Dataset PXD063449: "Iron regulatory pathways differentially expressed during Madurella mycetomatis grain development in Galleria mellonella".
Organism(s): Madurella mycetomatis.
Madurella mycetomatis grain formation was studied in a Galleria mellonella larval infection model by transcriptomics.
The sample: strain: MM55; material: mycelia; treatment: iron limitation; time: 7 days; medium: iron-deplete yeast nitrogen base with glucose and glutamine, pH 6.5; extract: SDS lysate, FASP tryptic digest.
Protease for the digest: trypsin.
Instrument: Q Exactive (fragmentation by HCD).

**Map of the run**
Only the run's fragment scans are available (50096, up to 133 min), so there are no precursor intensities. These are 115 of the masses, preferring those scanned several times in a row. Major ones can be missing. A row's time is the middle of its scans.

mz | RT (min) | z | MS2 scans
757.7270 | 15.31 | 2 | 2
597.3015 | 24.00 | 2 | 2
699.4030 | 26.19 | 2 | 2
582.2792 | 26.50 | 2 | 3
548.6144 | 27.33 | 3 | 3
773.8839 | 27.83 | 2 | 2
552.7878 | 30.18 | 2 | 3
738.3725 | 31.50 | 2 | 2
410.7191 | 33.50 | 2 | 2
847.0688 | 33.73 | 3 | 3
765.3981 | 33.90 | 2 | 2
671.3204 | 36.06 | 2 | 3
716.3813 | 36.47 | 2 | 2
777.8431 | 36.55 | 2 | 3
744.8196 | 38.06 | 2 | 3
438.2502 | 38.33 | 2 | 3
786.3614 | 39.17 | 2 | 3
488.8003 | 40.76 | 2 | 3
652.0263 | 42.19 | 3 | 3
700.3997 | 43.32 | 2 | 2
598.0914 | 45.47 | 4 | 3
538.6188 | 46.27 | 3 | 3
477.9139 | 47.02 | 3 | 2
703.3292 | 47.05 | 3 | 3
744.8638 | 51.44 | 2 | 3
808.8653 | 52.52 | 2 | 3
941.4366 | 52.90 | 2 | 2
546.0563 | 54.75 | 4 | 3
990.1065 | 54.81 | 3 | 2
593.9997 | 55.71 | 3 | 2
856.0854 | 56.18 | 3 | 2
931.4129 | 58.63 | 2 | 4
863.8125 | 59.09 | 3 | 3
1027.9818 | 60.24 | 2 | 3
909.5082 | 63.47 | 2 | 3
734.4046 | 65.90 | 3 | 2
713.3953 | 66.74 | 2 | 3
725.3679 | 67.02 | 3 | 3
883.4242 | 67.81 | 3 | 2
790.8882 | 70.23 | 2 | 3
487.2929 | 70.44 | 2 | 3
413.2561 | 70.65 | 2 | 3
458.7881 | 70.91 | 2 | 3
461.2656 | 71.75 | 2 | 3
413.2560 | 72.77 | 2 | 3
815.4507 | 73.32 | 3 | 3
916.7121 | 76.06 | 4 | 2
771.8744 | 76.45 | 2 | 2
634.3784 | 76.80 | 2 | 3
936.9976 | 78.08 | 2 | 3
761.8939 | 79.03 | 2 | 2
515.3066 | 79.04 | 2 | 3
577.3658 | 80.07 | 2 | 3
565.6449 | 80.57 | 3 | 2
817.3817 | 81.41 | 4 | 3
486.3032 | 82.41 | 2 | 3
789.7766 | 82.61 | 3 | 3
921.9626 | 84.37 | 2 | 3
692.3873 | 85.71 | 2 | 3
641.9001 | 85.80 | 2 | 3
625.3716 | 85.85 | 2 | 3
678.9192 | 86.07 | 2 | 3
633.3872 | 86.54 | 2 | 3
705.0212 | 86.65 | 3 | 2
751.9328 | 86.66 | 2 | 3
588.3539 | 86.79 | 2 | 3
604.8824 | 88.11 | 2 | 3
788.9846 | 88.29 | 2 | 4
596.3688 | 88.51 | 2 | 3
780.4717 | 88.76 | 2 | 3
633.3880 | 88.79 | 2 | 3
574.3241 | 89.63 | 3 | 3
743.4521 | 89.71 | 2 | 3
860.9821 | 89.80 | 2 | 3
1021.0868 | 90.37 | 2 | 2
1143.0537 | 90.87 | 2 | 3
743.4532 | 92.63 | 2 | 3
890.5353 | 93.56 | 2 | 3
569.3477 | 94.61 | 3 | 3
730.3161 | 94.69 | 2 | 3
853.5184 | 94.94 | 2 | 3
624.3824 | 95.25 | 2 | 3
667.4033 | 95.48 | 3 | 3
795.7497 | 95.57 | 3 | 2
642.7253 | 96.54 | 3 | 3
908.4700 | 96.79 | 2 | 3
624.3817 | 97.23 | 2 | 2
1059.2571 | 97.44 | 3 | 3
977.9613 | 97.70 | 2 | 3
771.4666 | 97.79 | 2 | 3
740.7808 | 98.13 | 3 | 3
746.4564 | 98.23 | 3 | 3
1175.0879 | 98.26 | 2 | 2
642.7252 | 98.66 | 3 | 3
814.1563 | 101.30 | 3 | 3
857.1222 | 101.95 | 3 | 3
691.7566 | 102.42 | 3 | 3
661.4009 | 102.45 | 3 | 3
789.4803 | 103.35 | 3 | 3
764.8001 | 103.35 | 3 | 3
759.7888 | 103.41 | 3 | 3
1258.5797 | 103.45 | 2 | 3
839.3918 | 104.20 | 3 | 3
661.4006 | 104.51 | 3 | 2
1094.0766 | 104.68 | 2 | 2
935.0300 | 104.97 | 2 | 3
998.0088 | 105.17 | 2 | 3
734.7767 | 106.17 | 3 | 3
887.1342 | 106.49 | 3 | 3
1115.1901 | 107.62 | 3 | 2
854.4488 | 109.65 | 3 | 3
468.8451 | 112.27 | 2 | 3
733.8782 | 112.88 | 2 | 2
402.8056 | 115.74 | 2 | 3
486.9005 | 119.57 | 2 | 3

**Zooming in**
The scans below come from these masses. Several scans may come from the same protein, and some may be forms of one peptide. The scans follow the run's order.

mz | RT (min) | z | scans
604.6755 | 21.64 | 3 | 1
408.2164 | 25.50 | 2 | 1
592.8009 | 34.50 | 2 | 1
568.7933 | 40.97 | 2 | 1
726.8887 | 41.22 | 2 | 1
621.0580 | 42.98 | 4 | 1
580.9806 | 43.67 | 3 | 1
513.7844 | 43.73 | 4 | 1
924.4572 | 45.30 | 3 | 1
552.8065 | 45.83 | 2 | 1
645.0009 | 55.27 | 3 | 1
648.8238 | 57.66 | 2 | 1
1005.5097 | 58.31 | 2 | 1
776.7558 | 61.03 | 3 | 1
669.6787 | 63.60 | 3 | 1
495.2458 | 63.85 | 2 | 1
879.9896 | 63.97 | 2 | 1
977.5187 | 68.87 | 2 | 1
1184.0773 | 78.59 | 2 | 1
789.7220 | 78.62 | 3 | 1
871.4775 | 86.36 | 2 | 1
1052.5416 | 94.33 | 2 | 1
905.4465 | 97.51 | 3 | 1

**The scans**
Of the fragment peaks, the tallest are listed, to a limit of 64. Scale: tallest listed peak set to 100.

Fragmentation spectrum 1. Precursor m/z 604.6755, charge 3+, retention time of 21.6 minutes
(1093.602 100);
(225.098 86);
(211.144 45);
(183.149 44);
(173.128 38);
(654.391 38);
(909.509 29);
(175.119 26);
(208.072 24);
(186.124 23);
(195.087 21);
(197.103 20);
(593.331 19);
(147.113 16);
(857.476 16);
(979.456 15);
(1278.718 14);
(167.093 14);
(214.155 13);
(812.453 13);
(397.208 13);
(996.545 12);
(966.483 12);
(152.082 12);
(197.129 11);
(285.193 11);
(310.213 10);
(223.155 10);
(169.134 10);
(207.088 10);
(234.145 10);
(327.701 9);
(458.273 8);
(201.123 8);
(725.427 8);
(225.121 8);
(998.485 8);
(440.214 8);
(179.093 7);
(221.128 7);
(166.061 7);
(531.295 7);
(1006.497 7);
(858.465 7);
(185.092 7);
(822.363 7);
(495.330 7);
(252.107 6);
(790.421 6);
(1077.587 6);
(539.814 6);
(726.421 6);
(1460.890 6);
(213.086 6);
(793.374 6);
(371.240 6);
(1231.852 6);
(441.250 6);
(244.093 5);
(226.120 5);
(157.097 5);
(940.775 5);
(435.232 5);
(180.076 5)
Interpretation: SHPIVGKPSPSAPVSPVR [0.99]
From: Mannosylglucosyl-3-phosphoglycerate phosphatase (MMYC01_201706, A0A175WH68)
Interpreted peaks:
  1093.602 y(11)
  225.098 b(2)
  211.144 PI internal
  183.149 PI-28 internal
  654.391 y(6)
  909.509 y(9)
  175.119 y(1)
  186.124 y(3)^2
  197.103 a(2)
  1278.718 y(13)
  812.453 y(8)
  996.545 y(10)
  197.129 PV internal
  285.193 VGK internal
  310.213 PIV internal
  169.134 PV-28 internal
  207.088 b(2)-18
  327.701 y(6)^2
  458.273 y(4)
  725.427 y(7)
  440.214 PSPSA internal
  221.128 y(4)-17^2
  185.092 PS internal
  495.330 PIVGK internal
  371.240 y(3)
  441.250 y(4)-17
  157.097 VG internal
  435.232 b(4)

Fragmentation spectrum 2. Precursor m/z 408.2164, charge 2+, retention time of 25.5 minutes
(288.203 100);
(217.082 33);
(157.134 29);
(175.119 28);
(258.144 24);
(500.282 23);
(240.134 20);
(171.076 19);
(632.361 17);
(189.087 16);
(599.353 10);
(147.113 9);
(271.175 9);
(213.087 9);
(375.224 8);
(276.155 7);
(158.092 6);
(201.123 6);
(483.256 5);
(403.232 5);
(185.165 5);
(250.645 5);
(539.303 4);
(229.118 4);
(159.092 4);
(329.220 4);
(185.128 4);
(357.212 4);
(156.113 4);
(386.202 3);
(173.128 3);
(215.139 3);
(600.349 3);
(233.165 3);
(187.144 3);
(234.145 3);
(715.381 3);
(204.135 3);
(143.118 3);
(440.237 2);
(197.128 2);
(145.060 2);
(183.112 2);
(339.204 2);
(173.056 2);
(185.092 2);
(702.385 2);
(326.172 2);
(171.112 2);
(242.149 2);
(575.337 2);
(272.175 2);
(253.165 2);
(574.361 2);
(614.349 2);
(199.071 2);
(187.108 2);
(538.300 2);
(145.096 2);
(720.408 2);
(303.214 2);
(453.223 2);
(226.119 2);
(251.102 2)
Interpretation: TDVPDLR [0.99]
From: Alpha-aminoadipate reductase (MMYC01_203516, A0A175W7A4)
Interpreted peaks:
  288.203 y(2)
  217.082 b(2)
  175.119 y(1)
  500.282 y(4)
  189.087 a(2)
  599.353 y(5)
  271.175 y(2)-17
  213.087 PD internal
  158.092 y(1)-17
  201.123 DL-28 internal
  483.256 y(4)-17
  403.232 y(3)
  250.645 y(4)^2
  229.118 DL internal
  386.202 y(3)-17
  197.128 VP internal
  185.092 PD-28 internal
  326.172 PDL internal
  199.071 b(2)-18

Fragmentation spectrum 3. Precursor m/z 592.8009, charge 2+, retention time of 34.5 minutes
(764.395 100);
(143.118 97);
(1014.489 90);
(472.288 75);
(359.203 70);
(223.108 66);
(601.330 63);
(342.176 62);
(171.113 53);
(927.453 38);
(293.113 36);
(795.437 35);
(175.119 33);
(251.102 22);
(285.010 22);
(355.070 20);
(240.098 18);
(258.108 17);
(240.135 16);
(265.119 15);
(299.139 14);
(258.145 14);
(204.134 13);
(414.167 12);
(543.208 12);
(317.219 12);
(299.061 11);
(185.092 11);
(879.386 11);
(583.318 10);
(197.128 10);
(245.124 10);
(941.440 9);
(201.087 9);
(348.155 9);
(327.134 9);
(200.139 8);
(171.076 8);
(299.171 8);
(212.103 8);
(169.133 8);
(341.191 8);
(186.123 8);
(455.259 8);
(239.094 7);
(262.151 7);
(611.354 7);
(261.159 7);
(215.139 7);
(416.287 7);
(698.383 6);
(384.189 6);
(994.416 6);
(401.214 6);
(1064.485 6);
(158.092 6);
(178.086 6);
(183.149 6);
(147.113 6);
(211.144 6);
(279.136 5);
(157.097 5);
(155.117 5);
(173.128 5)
Interpretation: AVSYYEIPSR [0.99]
From: Alpha-aminoadipate reductase (MMYC01_203516, A0A175W7A4)
Interpreted peaks:
  764.395 y(6)
  143.118 a(2)
  1014.489 y(8)
  472.288 y(4)
  359.203 y(3)
  223.108 SY-28 internal
  601.330 y(5)
  342.176 y(3)-17
  171.113 b(2)
  927.453 y(7)
  293.113 YE internal
  175.119 y(1)
  251.102 SY internal
  240.135 b(3)-18
  265.119 YE-28 internal
  299.139 YY-28 internal
  258.145 b(3)
  414.167 SYY internal
  543.208 SYYE internal
  185.092 PS internal
  583.318 y(5)-18
  245.124 y(2)-17
  327.134 YY internal
  341.191 y(3)-18
  455.259 y(4)-17
  262.151 y(2)
  158.092 y(1)-17
  183.149 IP-28 internal
  211.144 IP internal
  157.097 PS-28 internal

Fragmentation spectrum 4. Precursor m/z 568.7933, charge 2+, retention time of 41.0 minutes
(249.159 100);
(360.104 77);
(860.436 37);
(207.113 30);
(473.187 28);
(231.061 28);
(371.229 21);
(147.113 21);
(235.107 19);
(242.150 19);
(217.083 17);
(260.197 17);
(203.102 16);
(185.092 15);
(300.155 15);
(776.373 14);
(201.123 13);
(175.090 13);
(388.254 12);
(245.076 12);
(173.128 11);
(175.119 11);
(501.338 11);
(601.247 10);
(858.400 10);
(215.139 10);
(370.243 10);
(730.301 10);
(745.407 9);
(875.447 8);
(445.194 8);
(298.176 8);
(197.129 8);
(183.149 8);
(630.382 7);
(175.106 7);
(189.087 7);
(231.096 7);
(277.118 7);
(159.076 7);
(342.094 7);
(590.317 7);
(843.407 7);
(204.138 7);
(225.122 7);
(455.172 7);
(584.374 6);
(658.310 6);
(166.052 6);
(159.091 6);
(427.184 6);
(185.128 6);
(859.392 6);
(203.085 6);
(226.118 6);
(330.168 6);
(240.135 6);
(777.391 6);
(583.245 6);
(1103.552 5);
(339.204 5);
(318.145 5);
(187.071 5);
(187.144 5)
Interpretation: YIDDELQLK [0.99]
From: Alpha-aminoadipate reductase (MMYC01_203516, A0A175W7A4)
Interpreted peaks:
  249.159 a(2)
  360.104 DDE internal
  860.436 y(7)
  473.187 IDDE internal
  371.229 y(3)-17
  147.113 y(1)
  260.197 y(2)
  388.254 y(3)
  501.338 y(4)
  370.243 y(3)-18
  745.407 y(6)
  630.382 y(5)
  342.094 DDE-18 internal
  843.407 y(7)-17

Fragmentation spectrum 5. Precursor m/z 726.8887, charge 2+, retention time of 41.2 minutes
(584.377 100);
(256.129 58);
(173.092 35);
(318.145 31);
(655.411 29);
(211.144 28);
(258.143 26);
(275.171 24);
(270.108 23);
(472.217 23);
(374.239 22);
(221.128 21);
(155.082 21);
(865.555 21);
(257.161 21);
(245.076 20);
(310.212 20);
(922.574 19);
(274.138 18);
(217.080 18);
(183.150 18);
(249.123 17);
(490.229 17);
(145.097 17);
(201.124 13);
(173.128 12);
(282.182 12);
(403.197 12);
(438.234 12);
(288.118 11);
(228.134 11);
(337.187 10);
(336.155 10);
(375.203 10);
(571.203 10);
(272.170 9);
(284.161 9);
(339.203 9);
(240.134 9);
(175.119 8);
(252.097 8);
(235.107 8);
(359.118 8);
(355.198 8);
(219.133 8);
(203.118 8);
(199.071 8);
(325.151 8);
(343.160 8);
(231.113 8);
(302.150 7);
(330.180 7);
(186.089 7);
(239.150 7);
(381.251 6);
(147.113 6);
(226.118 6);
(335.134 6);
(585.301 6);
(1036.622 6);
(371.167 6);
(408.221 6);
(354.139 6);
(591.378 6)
Interpretation: ATDENGPLAPLVQK [0.99]
From: Alpha-aminoadipate reductase (MMYC01_203516, A0A175W7A4)
Interpreted peaks:
  584.377 y(5)
  173.092 b(2)
  655.411 y(6)
  258.143 y(2)-17
  275.171 y(2)
  270.108 b(3)-18
  374.239 y(3)
  155.082 b(2)-18
  865.555 y(8)
  257.161 y(2)-18
  310.212 PLV internal
  922.574 y(9)
  145.097 a(2)
  282.182 PLA internal
  288.118 b(3)
  571.203 b(6)-17
  339.203 GPLA internal
  359.118 DEN internal
  381.251 APLV internal
  147.113 y(1)
  1036.622 y(10)

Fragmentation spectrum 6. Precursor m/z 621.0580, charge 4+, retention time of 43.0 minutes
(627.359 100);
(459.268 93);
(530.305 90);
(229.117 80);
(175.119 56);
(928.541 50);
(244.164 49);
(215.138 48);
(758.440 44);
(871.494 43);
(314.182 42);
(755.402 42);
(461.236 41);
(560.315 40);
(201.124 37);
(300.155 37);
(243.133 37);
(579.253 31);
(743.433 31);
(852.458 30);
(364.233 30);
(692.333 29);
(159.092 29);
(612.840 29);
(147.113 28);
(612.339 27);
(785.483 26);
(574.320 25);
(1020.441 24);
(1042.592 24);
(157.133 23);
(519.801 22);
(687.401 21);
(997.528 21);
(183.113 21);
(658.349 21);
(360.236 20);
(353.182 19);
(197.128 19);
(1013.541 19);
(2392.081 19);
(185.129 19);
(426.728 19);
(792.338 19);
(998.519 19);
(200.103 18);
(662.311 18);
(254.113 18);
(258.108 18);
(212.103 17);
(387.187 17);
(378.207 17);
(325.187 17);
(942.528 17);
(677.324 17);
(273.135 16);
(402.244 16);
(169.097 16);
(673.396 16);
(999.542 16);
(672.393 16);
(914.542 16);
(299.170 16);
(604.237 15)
Interpretation: LLHYNDVYHLDPSSAEPAGGVAR [0.90]
From: Mannosylglucosyl-3-phosphoglycerate phosphatase (MMYC01_201706, A0A175WH68)
Interpreted peaks:
  627.359 y(7)
  459.268 y(5)
  530.305 y(6)
  175.119 y(1)
  314.182 y(7)^2
  364.233 b(3)
  692.333 b(11)^2
  402.244 y(4)

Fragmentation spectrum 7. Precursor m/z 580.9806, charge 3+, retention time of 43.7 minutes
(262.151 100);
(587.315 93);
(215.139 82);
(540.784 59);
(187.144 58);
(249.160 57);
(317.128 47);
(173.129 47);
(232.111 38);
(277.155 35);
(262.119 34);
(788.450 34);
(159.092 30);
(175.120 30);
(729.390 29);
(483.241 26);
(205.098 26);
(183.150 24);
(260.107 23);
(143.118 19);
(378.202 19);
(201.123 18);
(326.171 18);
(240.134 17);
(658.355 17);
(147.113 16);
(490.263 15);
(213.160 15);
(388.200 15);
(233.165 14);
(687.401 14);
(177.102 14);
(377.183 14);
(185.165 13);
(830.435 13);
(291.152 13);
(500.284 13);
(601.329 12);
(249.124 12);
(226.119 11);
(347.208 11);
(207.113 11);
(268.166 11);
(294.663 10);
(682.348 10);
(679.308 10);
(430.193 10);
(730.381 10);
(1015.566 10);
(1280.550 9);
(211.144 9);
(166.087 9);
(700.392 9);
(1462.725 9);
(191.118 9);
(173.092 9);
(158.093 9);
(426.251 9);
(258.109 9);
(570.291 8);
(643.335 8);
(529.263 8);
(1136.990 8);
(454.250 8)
Interpretation: SLEKPIGWTAAPLDSR [0.99]
From: Mannosylglucosyl-3-phosphoglycerate phosphatase (MMYC01_201706, A0A175WH68)
Interpreted peaks:
  262.151 y(2)
  587.315 y(5)
  173.129 a(2)
  159.092 imm(W)
  175.120 y(1)
  729.390 y(7)
  201.123 b(2)
  326.171 PLD internal
  240.134 AAP internal
  658.355 y(6)
  490.263 y(4)
  377.183 y(3)
  830.435 y(8)
  268.166 PIG internal
  158.093 y(1)-17
  570.291 y(5)-17

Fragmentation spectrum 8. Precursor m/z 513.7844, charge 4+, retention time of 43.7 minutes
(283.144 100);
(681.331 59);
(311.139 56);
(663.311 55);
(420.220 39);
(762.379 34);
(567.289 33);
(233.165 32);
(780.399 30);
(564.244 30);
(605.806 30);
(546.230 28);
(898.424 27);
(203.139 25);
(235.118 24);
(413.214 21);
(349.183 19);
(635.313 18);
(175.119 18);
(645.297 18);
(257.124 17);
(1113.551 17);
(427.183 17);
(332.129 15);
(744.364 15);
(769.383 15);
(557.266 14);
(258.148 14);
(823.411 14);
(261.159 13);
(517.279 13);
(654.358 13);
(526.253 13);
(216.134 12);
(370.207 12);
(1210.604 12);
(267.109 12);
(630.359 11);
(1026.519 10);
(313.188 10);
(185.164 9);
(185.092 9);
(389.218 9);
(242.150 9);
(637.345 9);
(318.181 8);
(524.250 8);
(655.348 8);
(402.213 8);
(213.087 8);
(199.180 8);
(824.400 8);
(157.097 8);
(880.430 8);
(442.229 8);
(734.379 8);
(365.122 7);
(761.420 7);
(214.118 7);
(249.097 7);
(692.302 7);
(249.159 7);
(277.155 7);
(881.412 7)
Interpretation: FLGAQLLVPSKEDIQHEK [0.99]
From: Alpha-aminoadipate reductase (MMYC01_203516, A0A175W7A4)
Interpreted peaks:
  233.165 a(2)
  605.806 y(10)^2
  898.424 y(7)
  413.214 y(3)
  257.124 GAQ internal
  1113.551 y(9)
  769.383 y(6)
  258.148 y(2)-18
  261.159 b(2)
  517.279 b(5)
  654.358 y(5)
  370.207 LGAQ internal
  1210.604 y(10)
  630.359 b(6)
  1026.519 y(8)
  313.188 AQL internal
  389.218 b(4)
  242.150 LGA internal
  318.181 b(3)
  524.250 y(4)-17
  442.229 PSKE internal

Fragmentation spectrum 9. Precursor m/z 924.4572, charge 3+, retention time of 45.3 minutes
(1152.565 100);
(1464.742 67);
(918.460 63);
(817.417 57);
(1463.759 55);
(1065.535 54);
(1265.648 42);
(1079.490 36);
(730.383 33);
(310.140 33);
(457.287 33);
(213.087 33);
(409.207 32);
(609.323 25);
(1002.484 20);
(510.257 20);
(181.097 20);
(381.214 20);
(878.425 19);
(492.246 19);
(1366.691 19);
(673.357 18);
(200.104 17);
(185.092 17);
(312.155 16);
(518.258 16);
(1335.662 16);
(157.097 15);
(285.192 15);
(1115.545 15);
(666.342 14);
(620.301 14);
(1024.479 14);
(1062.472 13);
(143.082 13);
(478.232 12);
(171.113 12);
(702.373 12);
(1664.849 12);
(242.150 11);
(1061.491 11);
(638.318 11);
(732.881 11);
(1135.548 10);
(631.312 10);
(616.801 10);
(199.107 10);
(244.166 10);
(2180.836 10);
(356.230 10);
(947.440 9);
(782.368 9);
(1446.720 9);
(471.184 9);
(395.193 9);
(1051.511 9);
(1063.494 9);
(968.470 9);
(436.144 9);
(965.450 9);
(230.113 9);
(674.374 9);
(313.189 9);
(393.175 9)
Interpretation: AASPPDVTVGPDSNPTLSFTSGSEGRPK [0.99]
From: Alpha-aminoadipate reductase (MMYC01_203516, A0A175W7A4)
Interpreted peaks:
  1152.565 y(11)
  918.460 y(9)
  817.417 y(8)
  1463.759 y(14)
  1065.535 y(10)
  1265.648 y(12)
  730.383 y(7)
  310.140 PPD internal
  457.287 y(4)
  213.087 PD internal
  409.207 y(8)^2
  609.323 PPDVTV internal
  510.257 PPDVT internal
  181.097 PT-18 internal
  1366.691 y(13)
  673.357 y(6)
  185.092 SP internal
  312.155 PDV internal
  157.097 VG internal
  620.301 b(7)-18
  143.082 b(2)
  171.113 PT-28 internal
  1664.849 y(16)
  638.318 b(7)
  1135.548 y(11)-17
  199.107 PT internal
  244.166 y(2)
  1446.720 y(14)-17
  230.113 b(3)
  393.175 FTSG internal

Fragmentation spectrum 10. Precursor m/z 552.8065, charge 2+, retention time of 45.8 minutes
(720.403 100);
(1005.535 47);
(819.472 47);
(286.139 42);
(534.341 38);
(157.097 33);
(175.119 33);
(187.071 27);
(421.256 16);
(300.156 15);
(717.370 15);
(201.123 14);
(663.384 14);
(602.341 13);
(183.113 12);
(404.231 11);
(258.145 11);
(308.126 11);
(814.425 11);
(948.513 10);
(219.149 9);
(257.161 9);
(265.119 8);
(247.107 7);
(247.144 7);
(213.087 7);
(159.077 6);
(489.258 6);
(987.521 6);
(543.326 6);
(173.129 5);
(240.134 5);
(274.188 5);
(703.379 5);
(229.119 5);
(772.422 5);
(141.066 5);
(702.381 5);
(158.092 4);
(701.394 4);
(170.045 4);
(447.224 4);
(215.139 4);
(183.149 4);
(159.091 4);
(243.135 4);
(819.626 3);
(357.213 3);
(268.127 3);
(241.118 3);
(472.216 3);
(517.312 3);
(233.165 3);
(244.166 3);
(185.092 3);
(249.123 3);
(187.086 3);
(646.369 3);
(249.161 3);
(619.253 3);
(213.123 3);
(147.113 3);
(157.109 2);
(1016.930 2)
Interpretation: VGEVGEIFVR [0.99]
From: Alpha-aminoadipate reductase (MMYC01_203516, A0A175W7A4)
Interpreted peaks:
  720.403 y(6)
  1005.535 y(9)
  819.472 y(7)
  286.139 b(3)
  534.341 y(4)
  157.097 b(2)
  175.119 y(1)
  187.071 GE internal
  421.256 y(3)
  300.156 GEI internal
  201.123 EV-28 internal
  663.384 y(5)
  404.231 y(3)-17
  258.145 a(3)
  948.513 y(8)
  219.149 FV-28 internal
  257.161 y(2)-17
  247.144 FV internal
  159.077 GE-28 internal
  987.521 y(9)-18
  274.188 y(2)
  703.379 y(6)-17
  229.119 EV internal
  158.092 y(1)-17
  447.224 GEIF internal
  215.139 EI-28 internal
  243.135 EI internal
  268.127 b(3)-18
  517.312 y(4)-17
  157.109 y(1)-18

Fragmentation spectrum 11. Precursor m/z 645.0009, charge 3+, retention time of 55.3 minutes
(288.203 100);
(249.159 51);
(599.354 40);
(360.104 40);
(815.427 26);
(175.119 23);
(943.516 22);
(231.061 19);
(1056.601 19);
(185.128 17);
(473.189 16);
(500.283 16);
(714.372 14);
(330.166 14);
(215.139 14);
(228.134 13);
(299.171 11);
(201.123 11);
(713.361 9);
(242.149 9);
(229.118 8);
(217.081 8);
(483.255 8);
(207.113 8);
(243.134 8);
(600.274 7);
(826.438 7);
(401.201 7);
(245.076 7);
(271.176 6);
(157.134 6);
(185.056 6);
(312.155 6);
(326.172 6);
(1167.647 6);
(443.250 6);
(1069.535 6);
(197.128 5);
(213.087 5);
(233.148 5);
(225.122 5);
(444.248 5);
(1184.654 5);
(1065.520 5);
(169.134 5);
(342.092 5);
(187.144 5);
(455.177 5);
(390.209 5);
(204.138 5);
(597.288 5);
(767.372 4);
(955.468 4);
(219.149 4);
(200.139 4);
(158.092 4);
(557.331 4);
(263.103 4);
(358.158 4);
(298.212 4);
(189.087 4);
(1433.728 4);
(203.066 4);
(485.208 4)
Against scan 4, this peptide measures about 796.41 Da heavier. Moved by the same mass: that scan's y(1) to 943.516 (y(8) here), y(2) to 1056.601 (y(9) here), y(3) to 1184.654 (y(10) here).
Interpretation: YIDDELQLKTDVPDLR [0.99]
From: Alpha-aminoadipate reductase (MMYC01_203516, A0A175W7A4)
Interpreted peaks:
  288.203 y(2)
  249.159 a(2)
  599.354 y(5)
  360.104 DDE internal
  815.427 y(7)
  175.119 y(1)
  943.516 y(8)
  231.061 DD internal
  1056.601 y(9)
  473.189 IDDE internal
  500.283 y(4)
  714.372 y(6)
  215.139 EL-28 internal
  201.123 ID-28 internal
  242.149 LQ internal
  229.118 ID internal
  217.081 TD internal
  483.255 y(4)-17
  243.134 EL internal
  245.076 DE internal
  271.176 y(2)-17
  312.155 DVP internal
  326.172 PDL internal
  1167.647 y(10)-17
  197.128 VP internal
  213.087 PD internal
  225.122 EL-18 internal
  444.248 KTDV internal
  1184.654 y(10)
  169.134 VP-28 internal
  342.092 DDE-18 internal
  158.092 y(1)-17
  358.158 DEL internal
  189.087 TD-28 internal
  1433.728 b(12)
  203.066 DD-28 internal

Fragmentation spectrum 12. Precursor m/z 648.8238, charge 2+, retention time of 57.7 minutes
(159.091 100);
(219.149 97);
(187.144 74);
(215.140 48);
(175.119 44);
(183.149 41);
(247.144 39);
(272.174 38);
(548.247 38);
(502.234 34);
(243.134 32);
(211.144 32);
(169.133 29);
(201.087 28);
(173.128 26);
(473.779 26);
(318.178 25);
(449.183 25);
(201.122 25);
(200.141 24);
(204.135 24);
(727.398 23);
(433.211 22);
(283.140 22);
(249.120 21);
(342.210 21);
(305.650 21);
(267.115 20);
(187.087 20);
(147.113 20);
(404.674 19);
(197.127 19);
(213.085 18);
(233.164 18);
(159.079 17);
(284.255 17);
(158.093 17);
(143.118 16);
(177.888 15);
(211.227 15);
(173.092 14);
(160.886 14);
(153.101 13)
Interpretation: FVANWFVDNGK [0.50]
From: Alpha-aminoadipate reductase (MMYC01_203516, A0A175W7A4), if the peptide is right
Interpreted peaks:
  159.091 imm(W)
  219.149 a(2)
  247.144 b(2)
  548.247 WFVD internal
  318.178 b(3)
  204.135 y(2)
  147.113 y(1)

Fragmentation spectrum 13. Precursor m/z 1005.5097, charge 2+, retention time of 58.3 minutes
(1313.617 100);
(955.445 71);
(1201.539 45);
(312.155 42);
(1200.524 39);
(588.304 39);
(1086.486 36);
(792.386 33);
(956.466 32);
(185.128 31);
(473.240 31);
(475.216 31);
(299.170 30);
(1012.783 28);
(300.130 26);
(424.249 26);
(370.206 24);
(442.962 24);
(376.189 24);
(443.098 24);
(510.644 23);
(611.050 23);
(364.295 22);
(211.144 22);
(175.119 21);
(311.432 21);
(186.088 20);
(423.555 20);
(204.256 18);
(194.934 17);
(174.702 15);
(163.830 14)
Interpretation: LAVNANIINMYGTTETQR as its M+1 isotope [0.90]
From: Alpha-aminoadipate reductase (MMYC01_203516, A0A175W7A4)
Interpreted peaks:
  1313.617 y(11)
  955.445 y(8)
  1200.524 y(10)
  1086.486 y(9)
  792.386 y(7)
  185.128 b(2)
  299.170 ANI internal
  300.130 NAN internal
  175.119 y(1)

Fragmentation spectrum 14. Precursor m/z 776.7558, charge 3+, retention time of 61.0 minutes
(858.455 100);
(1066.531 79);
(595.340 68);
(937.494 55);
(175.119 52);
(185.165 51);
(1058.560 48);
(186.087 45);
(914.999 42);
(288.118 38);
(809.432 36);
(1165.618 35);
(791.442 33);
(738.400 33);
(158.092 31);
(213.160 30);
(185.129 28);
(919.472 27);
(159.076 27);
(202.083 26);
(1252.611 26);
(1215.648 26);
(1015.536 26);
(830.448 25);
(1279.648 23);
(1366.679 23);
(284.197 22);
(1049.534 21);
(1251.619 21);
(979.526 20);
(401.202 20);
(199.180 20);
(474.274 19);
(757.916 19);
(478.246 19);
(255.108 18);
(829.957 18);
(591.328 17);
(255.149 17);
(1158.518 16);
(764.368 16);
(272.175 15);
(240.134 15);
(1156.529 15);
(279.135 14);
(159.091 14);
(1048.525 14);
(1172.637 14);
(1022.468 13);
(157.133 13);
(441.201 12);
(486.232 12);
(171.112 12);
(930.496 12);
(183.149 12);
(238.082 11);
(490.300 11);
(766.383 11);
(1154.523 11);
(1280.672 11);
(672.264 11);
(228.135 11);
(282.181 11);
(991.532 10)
Interpretation: IVSAEIGGSPLDLERPYALATR [0.99]
From: Mannosylglucosyl-3-phosphoglycerate phosphatase (MMYC01_201706, A0A175WH68)
Interpreted peaks:
  858.455 y(16)^2
  595.340 y(10)^2
  175.119 y(1)
  185.165 a(2)
  1058.560 y(20)^2
  914.999 y(17)^2
  288.118 SAE internal
  809.432 b(16)-17^2
  791.442 y(7)
  158.092 y(1)-17
  213.160 b(2)
  202.083 GGS internal
  1049.534 y(20)-18^2
  979.526 y(18)^2
  401.202 SAEI internal
  474.274 y(8)^2
  757.916 y(13)^2
  829.957 y(15)^2
  1172.637 y(10)-17
  228.135 IGG internal
  282.181 b(3)-18
  991.532 b(19)^2
Likely also present: NASNVEQAFLTMAR (2+), giving b(2) 186.087, y(4) 478.246, b(5) 486.232, y(5) 591.328, y(6) 738.400, y(8) 937.494, y(9) 1066.531, y(11) 1279.648, y(12) 1366.679

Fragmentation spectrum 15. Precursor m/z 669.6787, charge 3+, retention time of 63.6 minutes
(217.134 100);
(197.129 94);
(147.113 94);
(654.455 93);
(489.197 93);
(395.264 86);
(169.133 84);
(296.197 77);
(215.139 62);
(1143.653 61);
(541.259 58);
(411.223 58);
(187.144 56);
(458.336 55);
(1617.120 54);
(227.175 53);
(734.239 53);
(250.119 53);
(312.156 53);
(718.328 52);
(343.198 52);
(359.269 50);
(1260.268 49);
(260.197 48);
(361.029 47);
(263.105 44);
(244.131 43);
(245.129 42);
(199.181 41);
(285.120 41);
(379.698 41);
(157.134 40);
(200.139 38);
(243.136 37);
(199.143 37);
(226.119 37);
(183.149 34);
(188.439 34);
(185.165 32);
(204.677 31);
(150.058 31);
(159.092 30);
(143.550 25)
Interpretation: KDVTNC(cam)FPFEDPVVVIK [0.99]
From: Mannosylglucosyl-3-phosphoglycerate phosphatase (MMYC01_201706, A0A175WH68)
Interpreted peaks:
  147.113 y(1)
  654.455 y(6)
  489.197 PFED internal
  395.264 PVVV internal
  296.197 PVV internal
  541.259 b(5)-17
  411.223 DPVV internal
  458.336 y(4)
  312.156 DPV internal
  718.328 b(6)
  343.198 b(3)
  359.269 y(3)
  260.197 y(2)
  244.131 b(2)
  226.119 b(2)-18

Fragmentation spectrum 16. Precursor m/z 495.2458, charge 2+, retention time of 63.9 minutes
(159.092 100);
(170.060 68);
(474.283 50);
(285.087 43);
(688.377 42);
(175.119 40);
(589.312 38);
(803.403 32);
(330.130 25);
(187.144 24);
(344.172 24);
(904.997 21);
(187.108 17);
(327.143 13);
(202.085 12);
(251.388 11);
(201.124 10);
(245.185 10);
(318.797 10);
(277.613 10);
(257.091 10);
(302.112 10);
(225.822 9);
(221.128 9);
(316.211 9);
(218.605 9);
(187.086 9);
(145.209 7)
Interpretation: WDVDIWR [0.99]
From: Mannosylglucosyl-3-phosphoglycerate phosphatase (MMYC01_201706, A0A175WH68)
Interpreted peaks:
  159.092 imm(W)
  474.283 y(3)
  688.377 y(5)
  175.119 y(1)
  589.312 y(4)
  803.403 y(6)
  330.130 DVD internal
  344.172 y(2)-17
  302.112 b(2)

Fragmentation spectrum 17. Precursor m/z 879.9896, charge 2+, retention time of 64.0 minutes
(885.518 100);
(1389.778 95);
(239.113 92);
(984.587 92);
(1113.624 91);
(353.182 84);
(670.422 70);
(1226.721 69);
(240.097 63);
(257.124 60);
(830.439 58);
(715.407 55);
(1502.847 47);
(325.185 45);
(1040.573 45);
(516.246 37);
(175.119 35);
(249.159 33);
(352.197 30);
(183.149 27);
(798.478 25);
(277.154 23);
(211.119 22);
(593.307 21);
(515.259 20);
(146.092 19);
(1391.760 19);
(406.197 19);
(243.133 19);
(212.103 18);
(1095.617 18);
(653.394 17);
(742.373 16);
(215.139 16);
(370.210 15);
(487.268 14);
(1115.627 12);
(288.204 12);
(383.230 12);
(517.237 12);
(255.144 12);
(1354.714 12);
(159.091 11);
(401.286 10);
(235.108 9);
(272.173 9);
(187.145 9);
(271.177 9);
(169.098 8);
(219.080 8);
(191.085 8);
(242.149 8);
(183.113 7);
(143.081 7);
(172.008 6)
Interpretation: QQIYLEVSQPTALLR [0.99]
From: Alpha-aminoadipate reductase (MMYC01_203516, A0A175W7A4)
Interpreted peaks:
  885.518 y(8)
  1389.778 y(12)
  239.113 b(2)-18
  984.587 y(9)
  1113.624 y(10)
  353.182 b(3)-17
  670.422 y(6)
  1226.721 y(11)
  240.097 b(2)-17
  257.124 b(2)
  1502.847 y(13)
  516.246 b(4)-17
  175.119 y(1)
  249.159 IY-28 internal
  352.197 b(3)-18
  798.478 y(7)
  277.154 IY internal
  515.259 b(4)-18
  406.197 YLE internal
  243.133 LE internal
  1095.617 y(10)-18
  653.394 y(6)-17
  215.139 LE-28 internal
  370.210 b(3)
  288.204 y(2)
  383.230 PTAL internal
  401.286 y(3)
  271.177 y(2)-17
  242.149 QI internal

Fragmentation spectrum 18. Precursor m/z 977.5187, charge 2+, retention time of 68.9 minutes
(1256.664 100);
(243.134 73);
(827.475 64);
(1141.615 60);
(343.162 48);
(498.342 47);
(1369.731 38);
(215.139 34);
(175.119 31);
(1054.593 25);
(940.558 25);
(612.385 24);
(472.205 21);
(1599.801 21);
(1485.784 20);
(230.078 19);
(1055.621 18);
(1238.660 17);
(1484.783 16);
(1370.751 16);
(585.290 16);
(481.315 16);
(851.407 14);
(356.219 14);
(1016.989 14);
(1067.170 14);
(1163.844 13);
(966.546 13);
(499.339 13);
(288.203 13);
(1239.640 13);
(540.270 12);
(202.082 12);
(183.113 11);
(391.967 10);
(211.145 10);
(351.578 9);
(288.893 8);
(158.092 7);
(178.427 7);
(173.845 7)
Interpretation: IELNDIDSNLSQNPLIR [0.99]
From: Alpha-aminoadipate reductase (MMYC01_203516, A0A175W7A4)
Interpreted peaks:
  1256.664 y(11)
  243.134 b(2)
  827.475 y(7)
  343.162 LND internal
  498.342 y(4)
  1369.731 y(12)
  215.139 a(2)
  175.119 y(1)
  1054.593 y(9)
  940.558 y(8)
  612.385 y(5)
  472.205 ELND internal
  1485.784 y(13) 13C
  230.078 ND internal
  1238.660 y(11)-18
  1484.783 y(13)
  585.290 b(5)
  481.315 y(4)-17
  356.219 b(3)
  288.203 y(2)
  1239.640 y(11)-17
  202.082 SN internal
  211.145 PL internal
  158.092 y(1)-17

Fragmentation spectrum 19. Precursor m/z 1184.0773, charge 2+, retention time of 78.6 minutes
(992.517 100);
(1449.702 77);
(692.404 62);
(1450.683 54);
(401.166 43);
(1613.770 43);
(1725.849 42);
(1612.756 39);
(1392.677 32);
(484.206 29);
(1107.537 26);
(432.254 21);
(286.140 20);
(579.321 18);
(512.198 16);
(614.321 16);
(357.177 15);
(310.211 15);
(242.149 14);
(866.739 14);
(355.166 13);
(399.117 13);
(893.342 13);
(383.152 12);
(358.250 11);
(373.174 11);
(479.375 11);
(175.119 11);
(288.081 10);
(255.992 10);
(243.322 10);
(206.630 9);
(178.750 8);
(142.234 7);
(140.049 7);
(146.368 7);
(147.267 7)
Interpretation: LQDDGILYGGEVDGQDIFASVR [0.99]
From: Alpha-aminoadipate reductase (MMYC01_203516, A0A175W7A4)
Interpreted peaks:
  992.517 y(9)
  1449.702 y(14)
  692.404 y(6)
  401.166 DDGI internal
  1613.770 y(15) 13C
  1725.849 y(16)
  1612.756 y(15)
  1392.677 y(13)
  1107.537 y(10)
  432.254 y(4)
  286.140 DGI internal
  579.321 y(5)
  512.198 b(5)-17
  357.177 b(3)
  242.149 b(2)
  175.119 y(1)
  288.081 DDG internal

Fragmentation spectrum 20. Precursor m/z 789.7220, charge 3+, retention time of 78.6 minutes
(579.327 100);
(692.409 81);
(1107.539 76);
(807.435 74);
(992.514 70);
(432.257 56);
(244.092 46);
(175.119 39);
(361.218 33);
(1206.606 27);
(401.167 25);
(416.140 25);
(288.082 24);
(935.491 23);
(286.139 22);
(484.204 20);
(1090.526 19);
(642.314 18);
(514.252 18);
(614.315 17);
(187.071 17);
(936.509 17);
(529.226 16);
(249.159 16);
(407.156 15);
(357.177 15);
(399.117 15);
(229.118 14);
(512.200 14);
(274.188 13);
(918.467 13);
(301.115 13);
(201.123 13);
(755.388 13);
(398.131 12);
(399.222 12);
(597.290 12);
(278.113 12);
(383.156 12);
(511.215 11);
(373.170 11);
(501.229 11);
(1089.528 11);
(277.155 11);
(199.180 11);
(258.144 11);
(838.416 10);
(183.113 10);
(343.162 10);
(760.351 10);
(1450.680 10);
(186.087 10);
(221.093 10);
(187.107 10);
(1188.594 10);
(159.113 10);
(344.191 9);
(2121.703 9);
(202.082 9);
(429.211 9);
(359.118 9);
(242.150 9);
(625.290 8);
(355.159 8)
The same neutral mass as scan 19, at another charge and at about the same time. Recurring here: scan 19's b(2), b(3), y(1), y(4), y(5), y(6), y(9) and y(10).
Interpretation: LQDDGILYGGEVDGQDIFASVR [0.99]
From: Alpha-aminoadipate reductase (MMYC01_203516, A0A175W7A4)
Interpreted peaks:
  579.327 y(5)
  692.409 y(6)
  1107.539 y(10)
  807.435 y(7)
  992.514 y(9)
  432.257 y(4)
  244.092 QD internal
  175.119 y(1)
  361.218 y(3)
  1206.606 y(11)
  401.167 DDGI internal
  416.140 QDDG internal
  288.082 DDG internal
  935.491 y(8)
  286.139 DGI internal
  1090.526 y(10)-17
  642.314 b(6)
  614.315 a(6)
  187.071 GE internal
  529.226 b(5)
  249.159 LY-28 internal
  407.156 YGGE internal
  357.177 b(3)
  229.118 EV internal
  512.200 b(5)-17
  274.188 y(2)
  918.467 b(8)
  301.115 DGQ internal
  201.123 EV-28 internal
  755.388 b(7)
  399.222 DGIL internal
  278.113 YGG internal
  511.215 b(5)-18
  501.229 a(5)
  1089.528 y(10)-18
  277.155 LY internal
  258.144 ASV internal
  343.162 GGEV internal
  186.087 GQ internal
  221.093 YG internal
  187.107 SV internal
  1188.594 y(11)-18
  159.113 SV-28 internal
  344.191 y(3)-17
  359.118 QDD internal
  242.150 b(2)
  625.290 b(6)-17

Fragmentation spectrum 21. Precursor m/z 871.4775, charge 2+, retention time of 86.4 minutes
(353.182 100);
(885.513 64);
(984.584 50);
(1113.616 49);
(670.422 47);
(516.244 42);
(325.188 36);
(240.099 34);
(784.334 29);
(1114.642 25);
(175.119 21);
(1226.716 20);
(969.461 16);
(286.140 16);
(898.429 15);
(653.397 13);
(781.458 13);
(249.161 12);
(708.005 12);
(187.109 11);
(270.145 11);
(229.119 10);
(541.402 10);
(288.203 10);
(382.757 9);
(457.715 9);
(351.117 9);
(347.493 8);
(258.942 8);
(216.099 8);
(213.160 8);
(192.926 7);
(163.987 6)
Against scan 17, this peptide measures about 17.02 Da lighter. Recurring here: scan 17's y(1), y(2), y(6), y(8), y(9), y(10) and y(11). Moved by the same mass: that scan's b(2) to 240.099, b(3) to 353.182.
Interpretation: (pyro)-QQIYLEVSQPTALLR [0.99]
From: Alpha-aminoadipate reductase (MMYC01_203516, A0A175W7A4)
Interpreted peaks:
  353.182 b(3)
  885.513 y(8)
  984.584 y(9)
  1113.616 y(10)
  670.422 y(6)
  516.244 b(4)
  325.188 a(3)
  240.099 b(2)
  175.119 y(1)
  1226.716 y(11)
  653.397 y(6)-17
  781.458 y(7)-17
  187.109 VS internal
  270.145 PTA internal
  229.119 EV internal
  288.203 y(2)
  216.099 SQ internal

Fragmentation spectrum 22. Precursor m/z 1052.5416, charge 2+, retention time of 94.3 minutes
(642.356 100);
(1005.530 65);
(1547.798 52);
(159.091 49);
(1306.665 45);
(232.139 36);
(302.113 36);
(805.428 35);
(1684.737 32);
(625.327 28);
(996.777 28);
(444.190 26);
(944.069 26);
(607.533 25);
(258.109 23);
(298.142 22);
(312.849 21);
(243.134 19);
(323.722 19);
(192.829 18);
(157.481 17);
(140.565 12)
Interpretation: AIWDALENSVSLYPALEGR [0.90]
From: Mannosylglucosyl-3-phosphoglycerate phosphatase (MMYC01_201706, A0A175WH68)
Interpreted peaks:
  642.356 y(6)
  1005.530 y(9)
  1547.798 y(14)
  159.091 imm(W)
  232.139 y(2)
  302.113 WD internal
  625.327 y(6)-17
  243.134 LE internal

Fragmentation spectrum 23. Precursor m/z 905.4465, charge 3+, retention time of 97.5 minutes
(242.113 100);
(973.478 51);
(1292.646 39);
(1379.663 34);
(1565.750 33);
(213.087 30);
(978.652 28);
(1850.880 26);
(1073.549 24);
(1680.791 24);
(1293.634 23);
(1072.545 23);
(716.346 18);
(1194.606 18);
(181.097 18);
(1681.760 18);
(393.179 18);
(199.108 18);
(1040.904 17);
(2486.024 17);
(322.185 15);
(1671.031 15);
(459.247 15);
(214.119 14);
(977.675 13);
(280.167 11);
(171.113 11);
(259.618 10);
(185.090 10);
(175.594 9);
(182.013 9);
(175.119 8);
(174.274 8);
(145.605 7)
Interpretation: (ac)-AQLPDPTVGLDWSGYVGSIQEHFR [0.99]
From: Alpha-aminoadipate reductase (MMYC01_203516, A0A175W7A4)
Interpreted peaks:
  242.113 b(2)
  973.478 y(8)
  1292.646 y(11)
  1379.663 y(12)
  1565.750 y(13)
  213.087 PD internal
  1850.880 y(16)
  1073.549 y(9) 13C
  1680.791 y(14)
  1072.545 y(9)
  716.346 y(5)
  181.097 PT-18 internal
  199.108 PT internal
  322.185 y(2)
  459.247 y(3)
  214.119 a(2)
  171.113 GL internal
  185.090 PD-28 internal
  175.119 y(1)

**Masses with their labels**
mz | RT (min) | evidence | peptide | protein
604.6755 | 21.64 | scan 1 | SHPIVGKPSPSAPVSPVR | Mannosylglucosyl-3-phosphoglycerate phosphatase (A0A175WH68)
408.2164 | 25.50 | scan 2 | TDVPDLR | Alpha-aminoadipate reductase (A0A175W7A4)
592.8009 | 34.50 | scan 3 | AVSYYEIPSR | Alpha-aminoadipate reductase (A0A175W7A4)
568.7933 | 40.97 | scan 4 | YIDDELQLK | Alpha-aminoadipate reductase (A0A175W7A4)
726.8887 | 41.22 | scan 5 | ATDENGPLAPLVQK | Alpha-aminoadipate reductase (A0A175W7A4)
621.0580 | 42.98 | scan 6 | LLHYNDVYHLDPSSAEPAGGVAR | Mannosylglucosyl-3-phosphoglycerate phosphatase (A0A175WH68)
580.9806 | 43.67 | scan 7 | SLEKPIGWTAAPLDSR | Mannosylglucosyl-3-phosphoglycerate phosphatase (A0A175WH68)
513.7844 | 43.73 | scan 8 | FLGAQLLVPSKEDIQHEK | Alpha-aminoadipate reductase (A0A175W7A4)
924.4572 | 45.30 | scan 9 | AASPPDVTVGPDSNPTLSFTSGSEGRPK | Alpha-aminoadipate reductase (A0A175W7A4)
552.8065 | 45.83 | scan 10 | VGEVGEIFVR | Alpha-aminoadipate reductase (A0A175W7A4)
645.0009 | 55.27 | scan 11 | YIDDELQLKTDVPDLR | Alpha-aminoadipate reductase (A0A175W7A4)
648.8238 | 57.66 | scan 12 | FVANWFVDNGK (uncertain) | Alpha-aminoadipate reductase (A0A175W7A4), if the peptide is right
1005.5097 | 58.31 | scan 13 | LAVNANIINMYGTTETQR as its M+1 isotope | Alpha-aminoadipate reductase (A0A175W7A4)
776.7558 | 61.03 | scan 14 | IVSAEIGGSPLDLERPYALATR | Mannosylglucosyl-3-phosphoglycerate phosphatase (A0A175WH68)
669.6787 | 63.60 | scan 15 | KDVTNC(cam)FPFEDPVVVIK | Mannosylglucosyl-3-phosphoglycerate phosphatase (A0A175WH68)
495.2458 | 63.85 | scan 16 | WDVDIWR | Mannosylglucosyl-3-phosphoglycerate phosphatase (A0A175WH68)
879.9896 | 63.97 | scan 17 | QQIYLEVSQPTALLR | Alpha-aminoadipate reductase (A0A175W7A4)
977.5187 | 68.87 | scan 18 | IELNDIDSNLSQNPLIR | Alpha-aminoadipate reductase (A0A175W7A4)
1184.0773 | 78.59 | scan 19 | LQDDGILYGGEVDGQDIFASVR | Alpha-aminoadipate reductase (A0A175W7A4)
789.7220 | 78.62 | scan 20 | LQDDGILYGGEVDGQDIFASVR | Alpha-aminoadipate reductase (A0A175W7A4)
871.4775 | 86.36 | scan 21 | (pyro)-QQIYLEVSQPTALLR | Alpha-aminoadipate reductase (A0A175W7A4)
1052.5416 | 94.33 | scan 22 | AIWDALENSVSLYPALEGR | Mannosylglucosyl-3-phosphoglycerate phosphatase (A0A175WH68)
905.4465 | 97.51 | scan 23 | (ac)-AQLPDPTVGLDWSGYVGSIQEHFR | Alpha-aminoadipate reductase (A0A175W7A4)

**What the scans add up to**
- Scans 1, 6, 7, 14, 15, 16 and 22: 7 peptides of Mannosylglucosyl-3-phosphoglycerate phosphatase (MMYC01_201706, A0A175WH68). These scans cover residues 30-52, 280-286, 313-328, 377-393, 398-416, 437-458 and 530-547 of its 652 residues.
- Scans 2, 3, 4, 5, 8, 9, 10, 11, 13, 17, 18, 19, 20, 21 and 23: 13 peptides of Alpha-aminoadipate reductase (MMYC01_203516, A0A175W7A4). These scans cover residues 2-25, 113-127, 131-182, 185-212, 260-277, 332-359, 398-407 and 493-509 of its 1173 residues. Scan 12 may belong here too.